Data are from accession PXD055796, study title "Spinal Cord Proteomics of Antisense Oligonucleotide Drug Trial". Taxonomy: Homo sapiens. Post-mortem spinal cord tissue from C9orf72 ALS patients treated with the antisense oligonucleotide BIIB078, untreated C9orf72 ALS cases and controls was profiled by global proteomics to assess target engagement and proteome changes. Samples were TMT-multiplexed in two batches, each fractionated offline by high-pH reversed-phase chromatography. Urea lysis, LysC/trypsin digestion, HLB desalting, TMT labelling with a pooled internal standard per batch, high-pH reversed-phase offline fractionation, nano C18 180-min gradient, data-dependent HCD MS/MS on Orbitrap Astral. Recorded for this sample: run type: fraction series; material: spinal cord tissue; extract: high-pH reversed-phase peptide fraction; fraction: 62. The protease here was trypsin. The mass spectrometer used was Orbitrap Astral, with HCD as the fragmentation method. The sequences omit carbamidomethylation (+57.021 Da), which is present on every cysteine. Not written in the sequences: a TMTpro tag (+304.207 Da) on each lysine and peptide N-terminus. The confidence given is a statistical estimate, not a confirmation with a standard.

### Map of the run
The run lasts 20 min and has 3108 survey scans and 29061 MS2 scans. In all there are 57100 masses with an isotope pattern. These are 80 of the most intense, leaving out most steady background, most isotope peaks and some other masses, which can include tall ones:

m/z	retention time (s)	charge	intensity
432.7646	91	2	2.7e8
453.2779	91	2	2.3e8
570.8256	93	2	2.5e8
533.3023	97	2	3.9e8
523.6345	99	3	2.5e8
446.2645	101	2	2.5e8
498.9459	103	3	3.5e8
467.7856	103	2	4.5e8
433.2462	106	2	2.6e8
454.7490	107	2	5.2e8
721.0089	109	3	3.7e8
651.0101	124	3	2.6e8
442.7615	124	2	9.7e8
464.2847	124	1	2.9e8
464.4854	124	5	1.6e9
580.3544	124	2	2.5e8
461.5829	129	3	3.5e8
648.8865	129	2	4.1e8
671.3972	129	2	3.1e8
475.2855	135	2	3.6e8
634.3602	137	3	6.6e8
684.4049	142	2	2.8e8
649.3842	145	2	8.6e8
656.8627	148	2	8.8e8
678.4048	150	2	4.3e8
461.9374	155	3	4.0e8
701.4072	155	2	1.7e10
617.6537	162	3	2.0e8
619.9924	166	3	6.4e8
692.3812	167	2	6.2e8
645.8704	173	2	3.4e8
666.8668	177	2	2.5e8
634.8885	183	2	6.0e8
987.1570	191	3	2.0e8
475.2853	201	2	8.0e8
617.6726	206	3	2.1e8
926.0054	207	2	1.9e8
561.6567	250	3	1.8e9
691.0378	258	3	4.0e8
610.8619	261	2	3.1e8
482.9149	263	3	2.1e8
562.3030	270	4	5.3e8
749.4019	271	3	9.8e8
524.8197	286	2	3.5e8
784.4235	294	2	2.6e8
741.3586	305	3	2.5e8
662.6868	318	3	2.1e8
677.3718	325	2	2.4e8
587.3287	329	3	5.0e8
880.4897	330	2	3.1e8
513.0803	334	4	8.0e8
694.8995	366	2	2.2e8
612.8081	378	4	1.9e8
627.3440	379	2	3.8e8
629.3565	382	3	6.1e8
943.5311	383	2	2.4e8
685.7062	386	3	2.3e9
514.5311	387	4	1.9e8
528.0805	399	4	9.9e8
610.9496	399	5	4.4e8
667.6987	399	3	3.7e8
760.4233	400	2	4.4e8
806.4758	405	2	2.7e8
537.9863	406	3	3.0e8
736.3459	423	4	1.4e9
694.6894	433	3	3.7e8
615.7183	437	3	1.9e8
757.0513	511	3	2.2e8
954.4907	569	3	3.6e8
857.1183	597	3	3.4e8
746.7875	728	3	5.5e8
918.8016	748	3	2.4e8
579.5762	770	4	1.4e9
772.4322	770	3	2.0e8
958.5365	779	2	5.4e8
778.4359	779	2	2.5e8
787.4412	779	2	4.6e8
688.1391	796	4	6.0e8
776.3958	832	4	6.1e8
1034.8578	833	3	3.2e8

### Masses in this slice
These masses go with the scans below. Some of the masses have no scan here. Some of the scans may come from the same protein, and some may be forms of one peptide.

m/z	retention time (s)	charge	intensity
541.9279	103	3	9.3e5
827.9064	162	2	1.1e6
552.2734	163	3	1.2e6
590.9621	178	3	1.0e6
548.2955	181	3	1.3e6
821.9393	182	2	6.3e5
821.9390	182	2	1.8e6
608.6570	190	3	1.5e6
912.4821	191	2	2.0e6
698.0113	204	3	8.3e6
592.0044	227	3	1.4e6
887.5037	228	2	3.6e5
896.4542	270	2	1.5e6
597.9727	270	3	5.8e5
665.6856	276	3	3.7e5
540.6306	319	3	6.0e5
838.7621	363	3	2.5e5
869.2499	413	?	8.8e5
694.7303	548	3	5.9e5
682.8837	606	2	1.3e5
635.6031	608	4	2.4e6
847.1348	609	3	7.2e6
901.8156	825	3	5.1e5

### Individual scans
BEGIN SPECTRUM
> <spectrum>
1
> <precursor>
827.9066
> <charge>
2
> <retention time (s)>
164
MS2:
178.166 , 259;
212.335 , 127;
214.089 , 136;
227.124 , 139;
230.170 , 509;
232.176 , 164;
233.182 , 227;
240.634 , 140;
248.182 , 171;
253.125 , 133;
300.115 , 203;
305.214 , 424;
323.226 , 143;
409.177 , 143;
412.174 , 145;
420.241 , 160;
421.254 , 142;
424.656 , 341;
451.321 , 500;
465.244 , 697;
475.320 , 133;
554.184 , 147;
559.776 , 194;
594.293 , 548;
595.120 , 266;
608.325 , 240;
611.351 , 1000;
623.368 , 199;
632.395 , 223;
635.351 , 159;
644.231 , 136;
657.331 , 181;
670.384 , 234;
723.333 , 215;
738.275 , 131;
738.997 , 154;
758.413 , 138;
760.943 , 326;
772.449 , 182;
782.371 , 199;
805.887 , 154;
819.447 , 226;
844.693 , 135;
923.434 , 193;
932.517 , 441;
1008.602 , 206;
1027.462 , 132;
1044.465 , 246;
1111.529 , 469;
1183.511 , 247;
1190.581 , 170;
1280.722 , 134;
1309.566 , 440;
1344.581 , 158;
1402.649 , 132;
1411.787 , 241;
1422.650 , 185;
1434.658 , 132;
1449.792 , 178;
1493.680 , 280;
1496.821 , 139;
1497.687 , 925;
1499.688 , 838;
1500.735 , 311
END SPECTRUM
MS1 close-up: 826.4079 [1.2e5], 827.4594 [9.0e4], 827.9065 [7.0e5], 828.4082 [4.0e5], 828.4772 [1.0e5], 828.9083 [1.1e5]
Ions assigned: y2 = 611.351, b1 = 465.244, b2 = 594.293, y1 = 451.321, whole tag = 305.214, b6 = 1044.465, b3 = 723.333, y7 = 1190.581, y3 = 758.413
First choice: CEESSFCK
Estimated probability: 0.98
Alternative assignments: none
Protein: Neutral alpha-glucosidase AB (GANAB, Q14697)

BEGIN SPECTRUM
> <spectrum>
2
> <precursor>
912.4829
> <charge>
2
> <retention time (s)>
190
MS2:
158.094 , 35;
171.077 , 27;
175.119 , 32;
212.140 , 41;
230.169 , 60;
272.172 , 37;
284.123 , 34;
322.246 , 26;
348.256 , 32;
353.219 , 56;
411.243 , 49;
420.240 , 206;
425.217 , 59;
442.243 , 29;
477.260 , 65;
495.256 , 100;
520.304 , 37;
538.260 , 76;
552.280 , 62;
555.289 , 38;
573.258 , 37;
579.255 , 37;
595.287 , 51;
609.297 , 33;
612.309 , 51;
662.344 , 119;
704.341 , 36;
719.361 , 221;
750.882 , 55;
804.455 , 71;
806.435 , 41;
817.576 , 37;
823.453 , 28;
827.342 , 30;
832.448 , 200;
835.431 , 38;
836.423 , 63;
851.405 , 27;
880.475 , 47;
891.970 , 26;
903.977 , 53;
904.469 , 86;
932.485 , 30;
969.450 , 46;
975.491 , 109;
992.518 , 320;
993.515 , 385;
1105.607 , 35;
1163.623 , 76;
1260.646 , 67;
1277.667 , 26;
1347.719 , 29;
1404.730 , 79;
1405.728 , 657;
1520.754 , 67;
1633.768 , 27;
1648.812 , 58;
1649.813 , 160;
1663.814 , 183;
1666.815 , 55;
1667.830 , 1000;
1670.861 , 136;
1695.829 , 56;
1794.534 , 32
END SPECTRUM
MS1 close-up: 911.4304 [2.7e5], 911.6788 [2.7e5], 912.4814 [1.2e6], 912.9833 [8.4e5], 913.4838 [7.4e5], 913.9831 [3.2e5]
Ions assigned: y10 isotope = 993.515, y10 = 992.518, b5 = 719.361, b1 = 420.240, b6 = 832.448, b15 = 1649.813, b4 = 662.344, y10-17 = 975.491, y15 = 1404.730, y5-17 = 538.260, a6 = 804.455, b2 = 477.260, y4-17 = 425.217, prec-17^2 = 903.977, y6 = 612.309, y6-17 = 595.287, y5 = 555.289, y2 = 272.172, a3 = 520.304, y1-17 = 158.094, y11 = 1105.607, internal-GP[Oxidation]P[Oxidation] = 284.123, y1 = 175.119, y14 = 1347.719, y4 = 442.243
First choice: DGANGIP[Oxidation]GPIGP[Oxidation]P[Oxidation]GPR
Estimated probability: 0.65
Alternative assignments: another sequence or form, probability 0.35
Protein: Collagen alpha-1(II) chain (COL2A1, P02458), if the peptide is right

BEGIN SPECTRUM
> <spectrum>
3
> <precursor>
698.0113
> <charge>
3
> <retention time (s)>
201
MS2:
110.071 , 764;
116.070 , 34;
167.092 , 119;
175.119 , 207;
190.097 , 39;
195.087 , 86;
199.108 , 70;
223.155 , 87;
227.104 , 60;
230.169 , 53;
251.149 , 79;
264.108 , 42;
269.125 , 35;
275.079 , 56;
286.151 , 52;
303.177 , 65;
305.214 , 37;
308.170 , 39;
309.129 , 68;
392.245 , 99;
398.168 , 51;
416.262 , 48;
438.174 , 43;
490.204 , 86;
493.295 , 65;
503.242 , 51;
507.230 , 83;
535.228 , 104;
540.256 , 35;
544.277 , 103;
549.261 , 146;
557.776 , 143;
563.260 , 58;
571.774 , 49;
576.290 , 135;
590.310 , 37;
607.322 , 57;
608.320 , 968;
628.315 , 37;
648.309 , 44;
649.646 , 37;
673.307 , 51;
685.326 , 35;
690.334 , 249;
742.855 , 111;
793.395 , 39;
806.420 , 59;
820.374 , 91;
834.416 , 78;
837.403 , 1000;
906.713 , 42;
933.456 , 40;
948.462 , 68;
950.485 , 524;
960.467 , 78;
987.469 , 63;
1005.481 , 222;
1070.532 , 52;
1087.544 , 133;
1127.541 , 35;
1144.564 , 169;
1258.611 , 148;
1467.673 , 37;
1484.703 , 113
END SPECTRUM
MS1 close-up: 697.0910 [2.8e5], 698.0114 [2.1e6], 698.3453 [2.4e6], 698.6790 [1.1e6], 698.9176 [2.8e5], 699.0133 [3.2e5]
Ions assigned: y6 = 837.403, b3 = 608.320, imm(H) = 110.071, y7 = 950.485, y5 = 690.334, b7 = 1005.481, y1 = 175.119, y9 = 1144.564, y10 = 1258.611, y4 = 576.290, y8 = 1087.544, internal-GH-28 = 167.092, y12 = 1484.703, y12^2 = 742.855, internal-PENGH = 535.228, y8^2 = 544.277, b1 = 392.245, y6-17 = 820.374, internal-HI-28 = 223.155, internal-GH = 195.087, internal-HI = 251.149, b5 = 834.416, internal-PE-28 = 199.108, b6 = 948.462, internal-NGH = 309.129, b2 = 493.295, y2 = 303.177, b7-18 = 987.469, internal-PE = 227.104, a5 = 806.420, b8-17^2 = 563.260, internal-NC = 275.079, y2-17 = 286.151, y5-17 = 673.307, internal-PENG = 398.168, b8^2 = 571.774, y3 = 416.262, internal-PENGHI = 648.309, internal-ENGH = 438.174, y7-17 = 933.456, internal-GHI = 308.170, b3-18 = 590.310, whole tag = 305.214, y12-17 = 1467.673, b9^2 = 628.315, y9-17 = 1127.541, y11-18^2 = 685.326
First choice: STDPENGHIFNCIQR
Estimated probability: 0.99
Alternative assignments: none
Protein: Glutathione S-transferase 3, mitochondrial (MGST3, O14880)

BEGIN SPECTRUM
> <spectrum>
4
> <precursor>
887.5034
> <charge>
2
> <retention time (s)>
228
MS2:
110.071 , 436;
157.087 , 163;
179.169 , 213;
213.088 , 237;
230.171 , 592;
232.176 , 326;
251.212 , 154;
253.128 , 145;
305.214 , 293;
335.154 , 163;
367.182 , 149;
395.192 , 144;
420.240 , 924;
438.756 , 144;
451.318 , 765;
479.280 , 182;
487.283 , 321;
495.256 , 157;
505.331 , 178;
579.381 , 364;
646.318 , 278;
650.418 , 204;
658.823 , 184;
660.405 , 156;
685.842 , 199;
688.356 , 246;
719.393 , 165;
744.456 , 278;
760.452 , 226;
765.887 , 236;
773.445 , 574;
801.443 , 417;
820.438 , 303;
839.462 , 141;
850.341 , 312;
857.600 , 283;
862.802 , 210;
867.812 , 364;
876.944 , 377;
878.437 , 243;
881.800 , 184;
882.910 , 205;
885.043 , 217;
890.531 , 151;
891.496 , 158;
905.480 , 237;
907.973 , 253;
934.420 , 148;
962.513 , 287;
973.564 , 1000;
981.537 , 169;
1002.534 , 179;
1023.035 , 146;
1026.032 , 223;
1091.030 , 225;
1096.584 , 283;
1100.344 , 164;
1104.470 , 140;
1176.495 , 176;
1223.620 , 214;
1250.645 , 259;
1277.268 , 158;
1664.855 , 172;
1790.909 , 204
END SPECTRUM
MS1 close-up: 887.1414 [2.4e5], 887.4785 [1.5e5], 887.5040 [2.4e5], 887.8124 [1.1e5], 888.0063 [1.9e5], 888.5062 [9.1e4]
Ions assigned: y6 = 973.564, b1 = 420.240, y1 = 451.318, a5 = 773.445, b5 = 801.443, y2 = 579.381, y6^2 = 487.283, whole tag = 305.214, b4 = 688.356, y3 = 650.418, internal-PPEA = 395.192, y5^2 = 438.756
First choice: DPNGLPPEAQK
Estimated probability: 0.99
Alternative assignments: none
Protein: Retinol-binding protein 4 (RBP4, P02753)

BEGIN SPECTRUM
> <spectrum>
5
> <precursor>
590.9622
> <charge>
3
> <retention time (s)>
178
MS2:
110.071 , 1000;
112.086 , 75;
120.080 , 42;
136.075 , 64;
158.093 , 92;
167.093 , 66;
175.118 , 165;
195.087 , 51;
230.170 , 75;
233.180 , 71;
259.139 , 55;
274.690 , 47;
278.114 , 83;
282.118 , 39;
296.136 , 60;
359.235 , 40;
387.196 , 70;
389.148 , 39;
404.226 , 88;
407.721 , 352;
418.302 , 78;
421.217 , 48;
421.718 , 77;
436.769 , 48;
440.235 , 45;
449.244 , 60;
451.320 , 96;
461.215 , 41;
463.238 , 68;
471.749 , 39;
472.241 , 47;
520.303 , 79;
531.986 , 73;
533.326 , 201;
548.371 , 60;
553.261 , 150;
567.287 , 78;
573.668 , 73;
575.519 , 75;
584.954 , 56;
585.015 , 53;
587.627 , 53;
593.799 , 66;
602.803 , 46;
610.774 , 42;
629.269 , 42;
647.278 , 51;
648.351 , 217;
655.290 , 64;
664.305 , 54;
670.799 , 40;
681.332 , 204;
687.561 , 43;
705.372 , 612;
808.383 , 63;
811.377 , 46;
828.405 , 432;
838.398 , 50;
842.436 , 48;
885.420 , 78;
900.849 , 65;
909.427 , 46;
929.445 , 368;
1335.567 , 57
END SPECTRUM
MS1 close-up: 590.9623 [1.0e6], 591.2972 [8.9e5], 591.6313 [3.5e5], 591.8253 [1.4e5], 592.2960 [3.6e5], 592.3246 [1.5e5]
Ions assigned: imm(H) = 110.071, b4 = 705.372, y6 = 828.405, y7 = 929.445, b3 = 648.351, y5 = 681.332, b2 = 533.326, y1 = 175.118, y9-18^2 = 553.261, y1-17 = 158.093, y3 = 404.226, internal-NY = 278.114, b1 = 418.302, y4 = 567.287, b5^2 = 421.718, imm(R-17) = 112.086, y3-17 = 387.196, b6-18^2 = 463.238, b8-18^2 = 593.799, internal-GH-28 = 167.093, imm(Y) = 136.075, internal-GHT = 296.136, y11-18 = 1335.567, prec-18^3 = 584.954, y2-17 = 259.139, y5-17 = 664.305, internal-GH = 195.087, b5 = 842.436, b6^2 = 472.241, y6-17 = 811.377, b8^2 = 602.803, imm(F) = 120.080, y10-18^2 = 610.774
First choice: LDDGHTFNYQTR
Estimated probability: 0.99
Alternative assignments: none
Protein: Neutral alpha-glucosidase AB (GANAB, Q14697)

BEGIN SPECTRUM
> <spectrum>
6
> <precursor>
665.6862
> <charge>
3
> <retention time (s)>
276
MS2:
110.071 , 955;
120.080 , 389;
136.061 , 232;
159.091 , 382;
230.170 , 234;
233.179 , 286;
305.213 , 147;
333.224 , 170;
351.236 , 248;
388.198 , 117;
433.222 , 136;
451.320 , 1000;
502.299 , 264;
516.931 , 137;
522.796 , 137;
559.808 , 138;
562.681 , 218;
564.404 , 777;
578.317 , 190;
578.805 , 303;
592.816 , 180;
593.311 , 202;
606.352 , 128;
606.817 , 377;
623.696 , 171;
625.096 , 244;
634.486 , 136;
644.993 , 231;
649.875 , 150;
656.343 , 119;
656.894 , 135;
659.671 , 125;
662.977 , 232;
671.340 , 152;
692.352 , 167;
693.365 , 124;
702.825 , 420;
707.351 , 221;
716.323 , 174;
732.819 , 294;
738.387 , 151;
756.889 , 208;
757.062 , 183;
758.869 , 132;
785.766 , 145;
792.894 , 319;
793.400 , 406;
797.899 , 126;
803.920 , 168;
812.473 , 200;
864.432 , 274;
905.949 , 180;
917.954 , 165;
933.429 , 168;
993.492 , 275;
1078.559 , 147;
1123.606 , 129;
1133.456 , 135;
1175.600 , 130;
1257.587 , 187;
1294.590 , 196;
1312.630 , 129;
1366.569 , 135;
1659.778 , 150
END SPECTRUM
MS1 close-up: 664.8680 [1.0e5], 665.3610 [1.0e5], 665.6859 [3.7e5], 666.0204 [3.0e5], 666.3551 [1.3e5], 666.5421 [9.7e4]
Ions assigned: y1 = 451.320, imm(H) = 110.071, y2 = 564.404, b5 = 793.400, imm(W) = 159.091, b7 = 993.492, b6 = 864.432, y3^2 = 351.236, y7-17^2 = 593.311, b9 = 1294.590, b3 = 578.317, y7-18^2 = 592.816, b10^2 = 716.323, b4 = 692.352, whole tag = 305.213
First choice: TGDNTAEWDHLK
Estimated probability: 0.99
Alternative assignments: none
Protein: Neutral alpha-glucosidase AB (GANAB, Q14697)

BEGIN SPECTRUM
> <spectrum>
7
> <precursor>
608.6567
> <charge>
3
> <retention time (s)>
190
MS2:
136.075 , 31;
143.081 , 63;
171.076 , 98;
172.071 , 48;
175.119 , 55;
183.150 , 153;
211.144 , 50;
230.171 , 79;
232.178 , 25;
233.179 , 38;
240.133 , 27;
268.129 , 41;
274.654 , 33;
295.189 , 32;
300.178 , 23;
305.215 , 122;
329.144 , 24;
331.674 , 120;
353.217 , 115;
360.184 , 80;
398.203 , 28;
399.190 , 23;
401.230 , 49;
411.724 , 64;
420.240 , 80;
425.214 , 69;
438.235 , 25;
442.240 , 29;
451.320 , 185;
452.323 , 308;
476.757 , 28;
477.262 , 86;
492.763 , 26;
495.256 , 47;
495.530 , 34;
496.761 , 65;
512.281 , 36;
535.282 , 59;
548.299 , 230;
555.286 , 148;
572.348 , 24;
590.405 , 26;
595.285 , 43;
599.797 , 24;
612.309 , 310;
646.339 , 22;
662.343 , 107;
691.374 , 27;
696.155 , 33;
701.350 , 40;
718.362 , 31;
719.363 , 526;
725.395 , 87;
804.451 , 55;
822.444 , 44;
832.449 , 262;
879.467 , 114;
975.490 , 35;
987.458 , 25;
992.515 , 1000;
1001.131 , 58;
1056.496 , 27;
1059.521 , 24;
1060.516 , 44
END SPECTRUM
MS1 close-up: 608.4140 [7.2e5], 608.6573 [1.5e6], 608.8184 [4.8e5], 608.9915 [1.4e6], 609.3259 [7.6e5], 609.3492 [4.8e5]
Ions assigned: y10 = 992.515, b5 = 719.363, y6 = 612.309, b6 = 832.449, b3 = 548.299, internal-PI-28 = 183.150, y5 = 555.286, whole tag = 305.215, y9 = 879.467, b4 = 662.343, internal-P[Oxidation]G = 171.076, y7 = 725.395, b2 = 477.262, b1 = 420.240, y4-17 = 425.214, y10^2 = 496.761, y8^2 = 411.724, internal-P[Oxidation]G-28 = 143.081, a6 = 804.451, y1 = 175.119, internal-PI = 211.144, internal-NG = 172.071, y8 = 822.444, y6-17 = 595.285, internal-P[Oxidation]GP = 268.129, b5-18 = 701.350, y10-17 = 975.490, y4 = 442.240, internal-NGIP[Oxidation] = 398.203, internal-P[Oxidation]GPIG = 438.235
First choice: DGANGIP[Oxidation]GPIGP[Oxidation]P[Oxidation]GPR
Estimated probability: 0.70
Alternative assignments: another sequence or form, probability 0.30
Protein: Collagen alpha-1(II) chain (COL2A1, P02458), if the peptide is right

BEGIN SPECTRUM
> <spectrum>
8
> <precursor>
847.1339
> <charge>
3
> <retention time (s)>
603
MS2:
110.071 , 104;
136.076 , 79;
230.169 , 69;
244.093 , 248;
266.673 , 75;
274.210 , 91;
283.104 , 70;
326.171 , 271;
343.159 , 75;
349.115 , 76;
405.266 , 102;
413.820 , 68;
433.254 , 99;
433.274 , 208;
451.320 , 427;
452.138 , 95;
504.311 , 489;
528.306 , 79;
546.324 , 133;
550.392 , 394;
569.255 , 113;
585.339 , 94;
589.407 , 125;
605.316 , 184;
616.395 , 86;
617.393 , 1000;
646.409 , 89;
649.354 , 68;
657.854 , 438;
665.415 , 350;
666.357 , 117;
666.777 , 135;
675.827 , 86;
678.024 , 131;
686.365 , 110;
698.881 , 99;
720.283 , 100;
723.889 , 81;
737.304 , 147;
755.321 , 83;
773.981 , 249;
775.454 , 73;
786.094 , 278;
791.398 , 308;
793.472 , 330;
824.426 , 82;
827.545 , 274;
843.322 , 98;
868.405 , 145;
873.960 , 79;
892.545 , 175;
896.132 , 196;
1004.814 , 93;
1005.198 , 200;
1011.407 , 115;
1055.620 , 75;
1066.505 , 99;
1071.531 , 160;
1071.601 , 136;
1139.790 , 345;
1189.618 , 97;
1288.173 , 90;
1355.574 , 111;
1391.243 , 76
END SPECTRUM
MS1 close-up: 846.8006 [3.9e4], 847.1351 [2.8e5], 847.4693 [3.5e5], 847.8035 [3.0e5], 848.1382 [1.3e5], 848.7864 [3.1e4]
Ions assigned: b3 = 617.393, b2 = 504.311, y1 = 451.320, y2 = 550.392, y3 = 665.415, y4 = 793.472, internal-PLD = 326.171, b1 = 433.274, y5 = 892.545, b7 = 1071.601, a3 = 589.407, internal-PLDEN = 569.255, y6^2 = 528.306, imm(Y) = 136.076, y6 = 1055.620, internal-VQD = 343.159, y4-18 = 775.454
First choice: QAIPLDENEGIYVQDVK
Estimated probability: 0.99
Alternative assignments: none
Protein: Major vault protein (MVP, Q14764)

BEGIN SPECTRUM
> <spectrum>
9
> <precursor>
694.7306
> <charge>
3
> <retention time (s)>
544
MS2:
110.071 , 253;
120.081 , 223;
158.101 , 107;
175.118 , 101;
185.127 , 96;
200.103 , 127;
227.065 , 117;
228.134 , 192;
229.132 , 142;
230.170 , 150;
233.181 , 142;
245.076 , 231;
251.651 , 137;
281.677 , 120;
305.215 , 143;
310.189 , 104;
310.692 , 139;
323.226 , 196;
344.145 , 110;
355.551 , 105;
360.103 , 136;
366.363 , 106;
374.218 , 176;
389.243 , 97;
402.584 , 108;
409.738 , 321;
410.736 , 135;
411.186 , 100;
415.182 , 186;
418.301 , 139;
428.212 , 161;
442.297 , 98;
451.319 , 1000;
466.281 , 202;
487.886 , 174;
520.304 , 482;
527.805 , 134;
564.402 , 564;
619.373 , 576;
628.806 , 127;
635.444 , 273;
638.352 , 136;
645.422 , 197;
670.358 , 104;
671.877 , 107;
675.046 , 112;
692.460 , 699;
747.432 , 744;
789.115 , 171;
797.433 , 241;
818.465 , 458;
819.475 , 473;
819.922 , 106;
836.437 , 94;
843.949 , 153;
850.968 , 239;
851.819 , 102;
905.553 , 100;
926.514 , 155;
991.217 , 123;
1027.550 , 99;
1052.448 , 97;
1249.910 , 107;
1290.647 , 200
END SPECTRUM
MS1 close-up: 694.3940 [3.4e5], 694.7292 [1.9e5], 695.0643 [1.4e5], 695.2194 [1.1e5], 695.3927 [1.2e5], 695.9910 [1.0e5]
Ions assigned: y1 = 451.319, b4 = 747.432, y4 = 692.460, b3 = 619.373, y2 = 564.402, b2 = 520.304, b5 isotope = 819.475, b5 = 818.465, y3 = 635.444, b9 = 1290.647, internal-VGA = 228.134, internal-ALDD = 415.182, internal-QALD = 428.212, whole tag = 305.215, internal-DDE = 360.103, internal-LDD = 344.145
First choice: SQVQALDDEVGALK with an M+1 precursor
Estimated probability: 0.99
Alternative assignments: none
Protein: Multimerin-2 (MMRN2, Q9H8L6)

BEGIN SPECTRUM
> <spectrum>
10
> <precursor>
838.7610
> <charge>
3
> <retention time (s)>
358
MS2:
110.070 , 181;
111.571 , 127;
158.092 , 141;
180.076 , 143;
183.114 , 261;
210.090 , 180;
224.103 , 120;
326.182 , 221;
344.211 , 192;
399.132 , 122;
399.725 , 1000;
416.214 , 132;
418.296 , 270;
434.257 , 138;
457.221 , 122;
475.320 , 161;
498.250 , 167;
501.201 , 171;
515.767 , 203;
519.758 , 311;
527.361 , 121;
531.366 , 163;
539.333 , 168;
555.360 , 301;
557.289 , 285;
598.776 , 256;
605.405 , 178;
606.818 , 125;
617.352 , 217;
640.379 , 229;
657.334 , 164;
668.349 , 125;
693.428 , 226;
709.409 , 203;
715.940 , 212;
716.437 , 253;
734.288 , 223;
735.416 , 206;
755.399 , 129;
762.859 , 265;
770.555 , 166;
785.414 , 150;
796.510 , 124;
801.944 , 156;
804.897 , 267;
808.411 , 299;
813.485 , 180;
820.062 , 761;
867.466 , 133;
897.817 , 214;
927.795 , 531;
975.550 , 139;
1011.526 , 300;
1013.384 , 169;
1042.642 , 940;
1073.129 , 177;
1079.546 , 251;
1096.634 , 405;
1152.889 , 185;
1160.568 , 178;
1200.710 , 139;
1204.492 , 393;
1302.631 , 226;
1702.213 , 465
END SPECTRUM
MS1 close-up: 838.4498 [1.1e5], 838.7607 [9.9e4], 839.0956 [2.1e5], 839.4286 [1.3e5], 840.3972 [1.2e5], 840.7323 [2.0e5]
Ions assigned: b4^2 = 399.725, b2 = 555.360, y9 = 1011.526, b6^2 = 557.289, b1 = 418.296, y6 = 640.379, y11 = 1302.631, y3-17 = 326.182, imm(H) = 110.070, y5 = 539.333, y1-17 = 158.092, y7 = 755.399, b7^2 = 606.818, a2 = 527.361
First choice: LHQDWEVQYQQDTPVAPR
Estimated probability: 0.99
Alternative assignments: none
Protein: Protein YIF1B (YIF1B, Q5BJH7)

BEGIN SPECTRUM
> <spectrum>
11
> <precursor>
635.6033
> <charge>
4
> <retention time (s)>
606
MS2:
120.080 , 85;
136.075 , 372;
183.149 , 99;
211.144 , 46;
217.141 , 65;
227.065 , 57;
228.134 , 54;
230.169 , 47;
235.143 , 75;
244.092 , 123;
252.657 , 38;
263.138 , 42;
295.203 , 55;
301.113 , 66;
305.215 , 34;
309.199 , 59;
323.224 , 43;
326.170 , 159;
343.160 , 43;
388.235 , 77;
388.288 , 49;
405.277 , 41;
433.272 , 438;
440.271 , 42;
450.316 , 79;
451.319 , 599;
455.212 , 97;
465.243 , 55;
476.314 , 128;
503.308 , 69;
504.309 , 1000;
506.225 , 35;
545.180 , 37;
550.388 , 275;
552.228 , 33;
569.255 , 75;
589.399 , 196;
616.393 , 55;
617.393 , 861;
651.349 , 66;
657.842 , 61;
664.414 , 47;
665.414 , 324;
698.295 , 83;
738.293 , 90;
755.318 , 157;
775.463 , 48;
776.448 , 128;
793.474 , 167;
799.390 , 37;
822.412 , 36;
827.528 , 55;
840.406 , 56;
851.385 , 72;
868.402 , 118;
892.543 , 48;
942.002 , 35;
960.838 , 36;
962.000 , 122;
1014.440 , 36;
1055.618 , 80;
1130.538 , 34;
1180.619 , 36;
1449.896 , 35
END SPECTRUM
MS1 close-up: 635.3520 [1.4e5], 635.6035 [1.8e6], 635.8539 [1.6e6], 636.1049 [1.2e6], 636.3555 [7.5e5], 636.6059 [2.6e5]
Same neutral mass as scan 8, at another charge and at about the same time. Recurring here: that scan's b1, b2, b3, y1, y2, y3, y4 and y5.
Ions assigned: b2 = 504.309, b3 = 617.393, y1 = 451.319, b1 = 433.272, imm(Y) = 136.075, y3 = 665.414, y2 = 550.388, a3 = 589.399, y4 = 793.474, internal-PLD = 326.170, a2 = 476.314, y4-17 = 776.448, internal-EN = 244.092, y14^2 = 962.000, internal-IP-28 = 183.149, internal-PLDE = 455.212, internal-PLDENE = 698.295, y4-18^2 = 388.235, internal-PLDEN = 569.255, internal-YV-28 = 235.143, internal-NEG = 301.113, b5 = 827.528, internal-VQ = 228.134, y4-18 = 775.463, y5 = 892.543, internal-IP = 211.144, internal-VQD = 343.160, internal-YV = 263.138, a1 = 405.277, internal-YVQD = 506.225, whole tag = 305.215
First choice: QAIPLDENEGIYVQDVK
Estimated probability: 0.99
Alternative assignments: none
Protein: Major vault protein (MVP, Q14764)

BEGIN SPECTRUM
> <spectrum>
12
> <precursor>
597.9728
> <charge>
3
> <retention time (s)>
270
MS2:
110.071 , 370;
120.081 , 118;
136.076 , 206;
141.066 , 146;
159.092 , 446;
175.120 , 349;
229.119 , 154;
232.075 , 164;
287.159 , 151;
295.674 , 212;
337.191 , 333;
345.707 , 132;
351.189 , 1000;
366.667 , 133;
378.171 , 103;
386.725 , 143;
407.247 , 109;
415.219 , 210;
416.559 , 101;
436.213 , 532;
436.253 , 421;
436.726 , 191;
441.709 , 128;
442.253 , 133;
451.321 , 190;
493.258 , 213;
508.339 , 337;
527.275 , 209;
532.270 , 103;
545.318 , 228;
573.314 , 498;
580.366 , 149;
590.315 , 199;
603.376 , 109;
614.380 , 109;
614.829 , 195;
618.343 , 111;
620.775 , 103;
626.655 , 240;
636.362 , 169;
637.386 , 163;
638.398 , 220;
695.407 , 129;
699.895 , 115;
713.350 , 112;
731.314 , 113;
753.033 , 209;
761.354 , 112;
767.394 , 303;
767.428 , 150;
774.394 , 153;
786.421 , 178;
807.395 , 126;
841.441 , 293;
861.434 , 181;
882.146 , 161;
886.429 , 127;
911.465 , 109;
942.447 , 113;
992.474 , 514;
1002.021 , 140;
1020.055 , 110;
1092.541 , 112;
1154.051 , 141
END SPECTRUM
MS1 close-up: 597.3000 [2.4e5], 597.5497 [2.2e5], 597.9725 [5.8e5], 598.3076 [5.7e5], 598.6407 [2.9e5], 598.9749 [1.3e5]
Ions assigned: b3^2 = 351.189, y8 = 992.474, b2 = 573.314, b1 = 436.253, imm(H) = 110.071, y1 = 175.120, a2 = 545.318, y7 = 861.434, y6 = 774.394, b2^2 = 287.159, y4 = 532.270
First choice: MHQVMSIEEVER
Estimated probability: 0.99
Alternative assignments: none
Protein: Charged multivesicular body protein 6 (CHMP6, Q96FZ7)

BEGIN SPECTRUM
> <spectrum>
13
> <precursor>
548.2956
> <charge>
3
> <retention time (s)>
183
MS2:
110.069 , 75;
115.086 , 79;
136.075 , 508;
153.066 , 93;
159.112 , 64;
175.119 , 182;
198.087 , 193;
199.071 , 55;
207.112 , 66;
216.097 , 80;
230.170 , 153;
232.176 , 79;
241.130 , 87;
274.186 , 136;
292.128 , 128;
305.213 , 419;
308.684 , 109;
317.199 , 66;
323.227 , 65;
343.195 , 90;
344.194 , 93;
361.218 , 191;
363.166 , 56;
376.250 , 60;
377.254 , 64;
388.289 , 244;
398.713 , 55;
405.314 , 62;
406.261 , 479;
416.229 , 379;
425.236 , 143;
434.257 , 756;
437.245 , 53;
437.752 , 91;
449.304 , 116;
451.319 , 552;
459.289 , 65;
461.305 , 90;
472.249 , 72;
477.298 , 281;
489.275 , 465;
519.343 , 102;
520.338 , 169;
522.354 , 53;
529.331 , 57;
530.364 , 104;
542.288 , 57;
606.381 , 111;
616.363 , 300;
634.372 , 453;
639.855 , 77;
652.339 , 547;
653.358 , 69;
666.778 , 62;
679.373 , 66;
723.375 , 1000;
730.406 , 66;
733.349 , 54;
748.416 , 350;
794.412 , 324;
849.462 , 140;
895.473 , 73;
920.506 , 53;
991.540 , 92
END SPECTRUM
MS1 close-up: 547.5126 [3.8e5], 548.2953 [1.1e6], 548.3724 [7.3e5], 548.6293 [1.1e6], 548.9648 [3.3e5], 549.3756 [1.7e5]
Ions assigned: y6 = 723.375, b1 = 434.257, y5 = 652.339, imm(Y) = 136.075, a1 = 406.261, y4 = 489.275, b3 = 634.372, whole tag = 305.213, b4 = 748.416, y7 = 794.412, b3-18 = 616.363, internal-NT-18 = 198.087, y3 = 361.218, y1 = 175.119, b5 = 849.462, y2 = 274.186, internal-YQ = 292.128, a3 = 606.381, a2 = 519.343, y3-17 = 344.194, b7 = 991.540, internal-NT = 216.097, y8 = 895.473, y4-17 = 472.249, b4-18 = 730.406, b2-18 = 529.331, prec-18^3 = 542.288, internal-AYQ = 363.166, b6 = 920.506
First choice: ELSNTAAYQSVR
Estimated probability: 0.99
Alternative assignments: none
Protein: Sialate O-acetylesterase (SIAE, Q9HAT2)

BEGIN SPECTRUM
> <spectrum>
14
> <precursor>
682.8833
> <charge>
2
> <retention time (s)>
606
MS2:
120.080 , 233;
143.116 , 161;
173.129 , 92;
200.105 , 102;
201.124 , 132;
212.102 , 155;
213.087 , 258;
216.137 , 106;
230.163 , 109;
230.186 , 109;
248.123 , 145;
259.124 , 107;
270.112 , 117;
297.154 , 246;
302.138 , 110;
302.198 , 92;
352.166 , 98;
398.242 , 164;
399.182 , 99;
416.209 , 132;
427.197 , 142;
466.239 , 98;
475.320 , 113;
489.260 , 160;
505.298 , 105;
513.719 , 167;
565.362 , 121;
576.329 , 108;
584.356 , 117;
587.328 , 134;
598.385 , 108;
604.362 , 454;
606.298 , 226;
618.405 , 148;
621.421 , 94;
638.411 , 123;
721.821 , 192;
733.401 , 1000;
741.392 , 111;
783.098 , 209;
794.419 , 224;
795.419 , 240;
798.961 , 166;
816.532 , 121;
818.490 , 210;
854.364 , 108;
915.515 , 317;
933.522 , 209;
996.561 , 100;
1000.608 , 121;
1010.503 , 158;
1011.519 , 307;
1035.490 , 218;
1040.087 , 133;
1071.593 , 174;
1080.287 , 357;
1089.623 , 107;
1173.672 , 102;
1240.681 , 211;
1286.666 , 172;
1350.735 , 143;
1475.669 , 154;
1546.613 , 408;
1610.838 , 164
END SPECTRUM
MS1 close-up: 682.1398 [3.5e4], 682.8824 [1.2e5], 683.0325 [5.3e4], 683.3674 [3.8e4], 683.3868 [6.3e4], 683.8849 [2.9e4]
Ions assigned: b4 = 733.401, b3 = 604.362, b6-18 = 915.515, b6 = 933.522, y2 = 248.123, b2 = 475.320, y3-17 = 302.138
First choice: GLEELSLAQT
Estimated probability: 0.99
Alternative assignments: none
Protein: H(+)/Cl(-) exchange transporter 7 (CLCN7, P51798)

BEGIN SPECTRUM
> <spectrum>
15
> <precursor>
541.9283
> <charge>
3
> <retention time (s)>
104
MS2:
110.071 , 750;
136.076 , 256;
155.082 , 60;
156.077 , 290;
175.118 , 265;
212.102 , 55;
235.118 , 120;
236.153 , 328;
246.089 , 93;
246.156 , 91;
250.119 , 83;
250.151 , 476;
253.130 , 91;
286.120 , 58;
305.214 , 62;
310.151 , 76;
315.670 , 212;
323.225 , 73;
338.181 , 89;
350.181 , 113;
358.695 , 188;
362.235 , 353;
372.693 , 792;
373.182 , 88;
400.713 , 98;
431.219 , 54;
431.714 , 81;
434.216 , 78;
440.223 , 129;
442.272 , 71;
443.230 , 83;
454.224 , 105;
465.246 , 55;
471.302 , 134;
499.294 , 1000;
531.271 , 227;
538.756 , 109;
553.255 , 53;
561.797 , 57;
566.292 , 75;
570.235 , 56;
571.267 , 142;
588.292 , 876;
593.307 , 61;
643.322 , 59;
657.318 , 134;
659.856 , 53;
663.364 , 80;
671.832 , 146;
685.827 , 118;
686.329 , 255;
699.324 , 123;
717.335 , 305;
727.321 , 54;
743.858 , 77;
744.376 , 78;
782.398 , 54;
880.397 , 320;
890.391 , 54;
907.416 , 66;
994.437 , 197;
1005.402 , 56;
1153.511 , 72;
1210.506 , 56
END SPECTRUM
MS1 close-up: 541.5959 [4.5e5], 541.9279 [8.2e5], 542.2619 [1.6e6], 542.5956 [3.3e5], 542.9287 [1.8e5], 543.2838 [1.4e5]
Ions assigned: b2 = 499.294, y6 = 588.292, b4^2 = 372.693, imm(H) = 110.071, b2^2 = 250.151, b1 = 362.235, y8 = 880.397, y7 = 717.335, y1 = 175.118, imm(Y) = 136.076, y5 = 531.271, b3^2 = 315.670, y9 = 994.437, y6-17 = 571.267, a2 = 471.302, y7-18 = 699.324, b5^2 = 454.224, internal-MN = 246.089, y2 = 246.156, b4 = 744.376, y4 = 434.216, whole tag = 305.214, internal-GP = 155.082, internal-PGM = 286.120, internal-GPG = 212.102
First choice: GHMNYEGPGMAR
Estimated probability: 0.99
Alternative assignments: none
Protein: Serine/threonine-protein kinase WNK1 (WNK1, Q9H4A3)

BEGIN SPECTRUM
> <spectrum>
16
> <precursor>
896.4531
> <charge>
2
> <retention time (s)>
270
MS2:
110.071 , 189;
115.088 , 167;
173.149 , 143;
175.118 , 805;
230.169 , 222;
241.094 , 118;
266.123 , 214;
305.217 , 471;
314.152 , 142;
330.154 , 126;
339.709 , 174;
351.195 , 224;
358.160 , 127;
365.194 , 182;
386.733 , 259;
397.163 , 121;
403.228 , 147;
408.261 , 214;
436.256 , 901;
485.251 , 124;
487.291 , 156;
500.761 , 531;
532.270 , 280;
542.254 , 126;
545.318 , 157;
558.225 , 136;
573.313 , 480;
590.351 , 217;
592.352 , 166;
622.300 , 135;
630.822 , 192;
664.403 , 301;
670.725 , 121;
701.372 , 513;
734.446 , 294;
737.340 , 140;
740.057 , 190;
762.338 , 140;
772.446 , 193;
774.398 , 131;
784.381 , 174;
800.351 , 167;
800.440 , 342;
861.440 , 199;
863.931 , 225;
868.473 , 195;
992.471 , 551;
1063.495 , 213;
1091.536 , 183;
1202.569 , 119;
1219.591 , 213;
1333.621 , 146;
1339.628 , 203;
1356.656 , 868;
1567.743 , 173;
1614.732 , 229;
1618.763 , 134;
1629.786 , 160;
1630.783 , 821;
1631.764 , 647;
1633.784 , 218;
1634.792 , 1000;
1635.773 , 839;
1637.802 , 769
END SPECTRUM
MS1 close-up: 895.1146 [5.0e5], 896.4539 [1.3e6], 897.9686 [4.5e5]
The same neutral mass as scan 12, at another charge and at about the same time. The peaks in common include scan 12's b1, b2, y1, y4, y6, y7 and y8.
Ions assigned: b1 = 436.256, y11 = 1356.656, y1 = 175.118, y8 = 992.471, b6-18^2 = 500.761, b3 = 701.372, b2 = 573.313, b4 = 800.440, y4 = 532.270, a1 = 408.261, y10 = 1219.591, y11-17 = 1339.628, y7 = 861.440, a4 = 772.446, b8^2 = 630.822, imm(H) = 110.071, y9 = 1091.536, internal-HQV = 365.194, a2 = 545.318, y3 = 403.228, y6 = 774.398, internal-EEV = 358.160, y10-17 = 1202.569
First choice: MHQVMSIEEVER
Estimated probability: 0.99
Alternative assignments: none
Protein: Charged multivesicular body protein 6 (CHMP6, Q96FZ7)

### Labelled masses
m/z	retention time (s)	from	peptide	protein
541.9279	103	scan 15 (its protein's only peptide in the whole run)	GHMNYEGPGMAR	WNK1 (rests on one peptide)
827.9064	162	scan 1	CEESSFCK	GANAB
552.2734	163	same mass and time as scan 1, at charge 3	CEESSFCK	GANAB
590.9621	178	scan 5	LDDGHTFNYQTR	GANAB
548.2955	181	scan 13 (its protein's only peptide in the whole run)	ELSNTAAYQSVR	SIAE (rests on one peptide)
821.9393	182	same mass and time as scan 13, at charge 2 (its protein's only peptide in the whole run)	ELSNTAAYQSVR	SIAE (rests on one peptide)
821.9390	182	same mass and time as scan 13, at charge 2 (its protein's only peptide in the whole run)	ELSNTAAYQSVR	SIAE (rests on one peptide)
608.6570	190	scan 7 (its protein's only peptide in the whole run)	DGANGIP[Oxidation]GPIGP[Oxidation]P[Oxidation]GPR (uncertain)	COL2A1, if the peptide is right (rests on one peptide)
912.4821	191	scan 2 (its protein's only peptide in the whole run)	DGANGIP[Oxidation]GPIGP[Oxidation]P[Oxidation]GPR (uncertain)	COL2A1, if the peptide is right (rests on one peptide)
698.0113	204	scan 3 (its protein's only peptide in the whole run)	STDPENGHIFNCIQR	MGST3 (rests on one peptide)
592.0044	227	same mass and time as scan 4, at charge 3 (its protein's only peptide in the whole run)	DPNGLPPEAQK	RBP4 (rests on one peptide)
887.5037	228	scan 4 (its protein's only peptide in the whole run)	DPNGLPPEAQK	RBP4 (rests on one peptide)
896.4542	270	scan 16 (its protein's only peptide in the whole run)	MHQVMSIEEVER	CHMP6 (rests on one peptide)
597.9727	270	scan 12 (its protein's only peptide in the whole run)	MHQVMSIEEVER	CHMP6 (rests on one peptide)
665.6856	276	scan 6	TGDNTAEWDHLK	GANAB
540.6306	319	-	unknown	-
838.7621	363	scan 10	LHQDWEVQYQQDTPVAPR	YIF1B
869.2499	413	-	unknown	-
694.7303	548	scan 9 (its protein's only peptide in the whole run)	SQVQALDDEVGALK with an M+1 precursor	MMRN2 (rests on one peptide)
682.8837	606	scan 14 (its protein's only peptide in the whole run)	GLEELSLAQT	CLCN7 (rests on one peptide)
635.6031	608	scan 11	QAIPLDENEGIYVQDVK	MVP
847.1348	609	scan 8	QAIPLDENEGIYVQDVK	MVP
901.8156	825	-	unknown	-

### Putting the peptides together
- Scans 1, 5 and 6: 3 peptides of Neutral alpha-glucosidase AB (GANAB, Q14697). These scans cover residues 41-48, 616-627 and 846-857 of its 944 residues.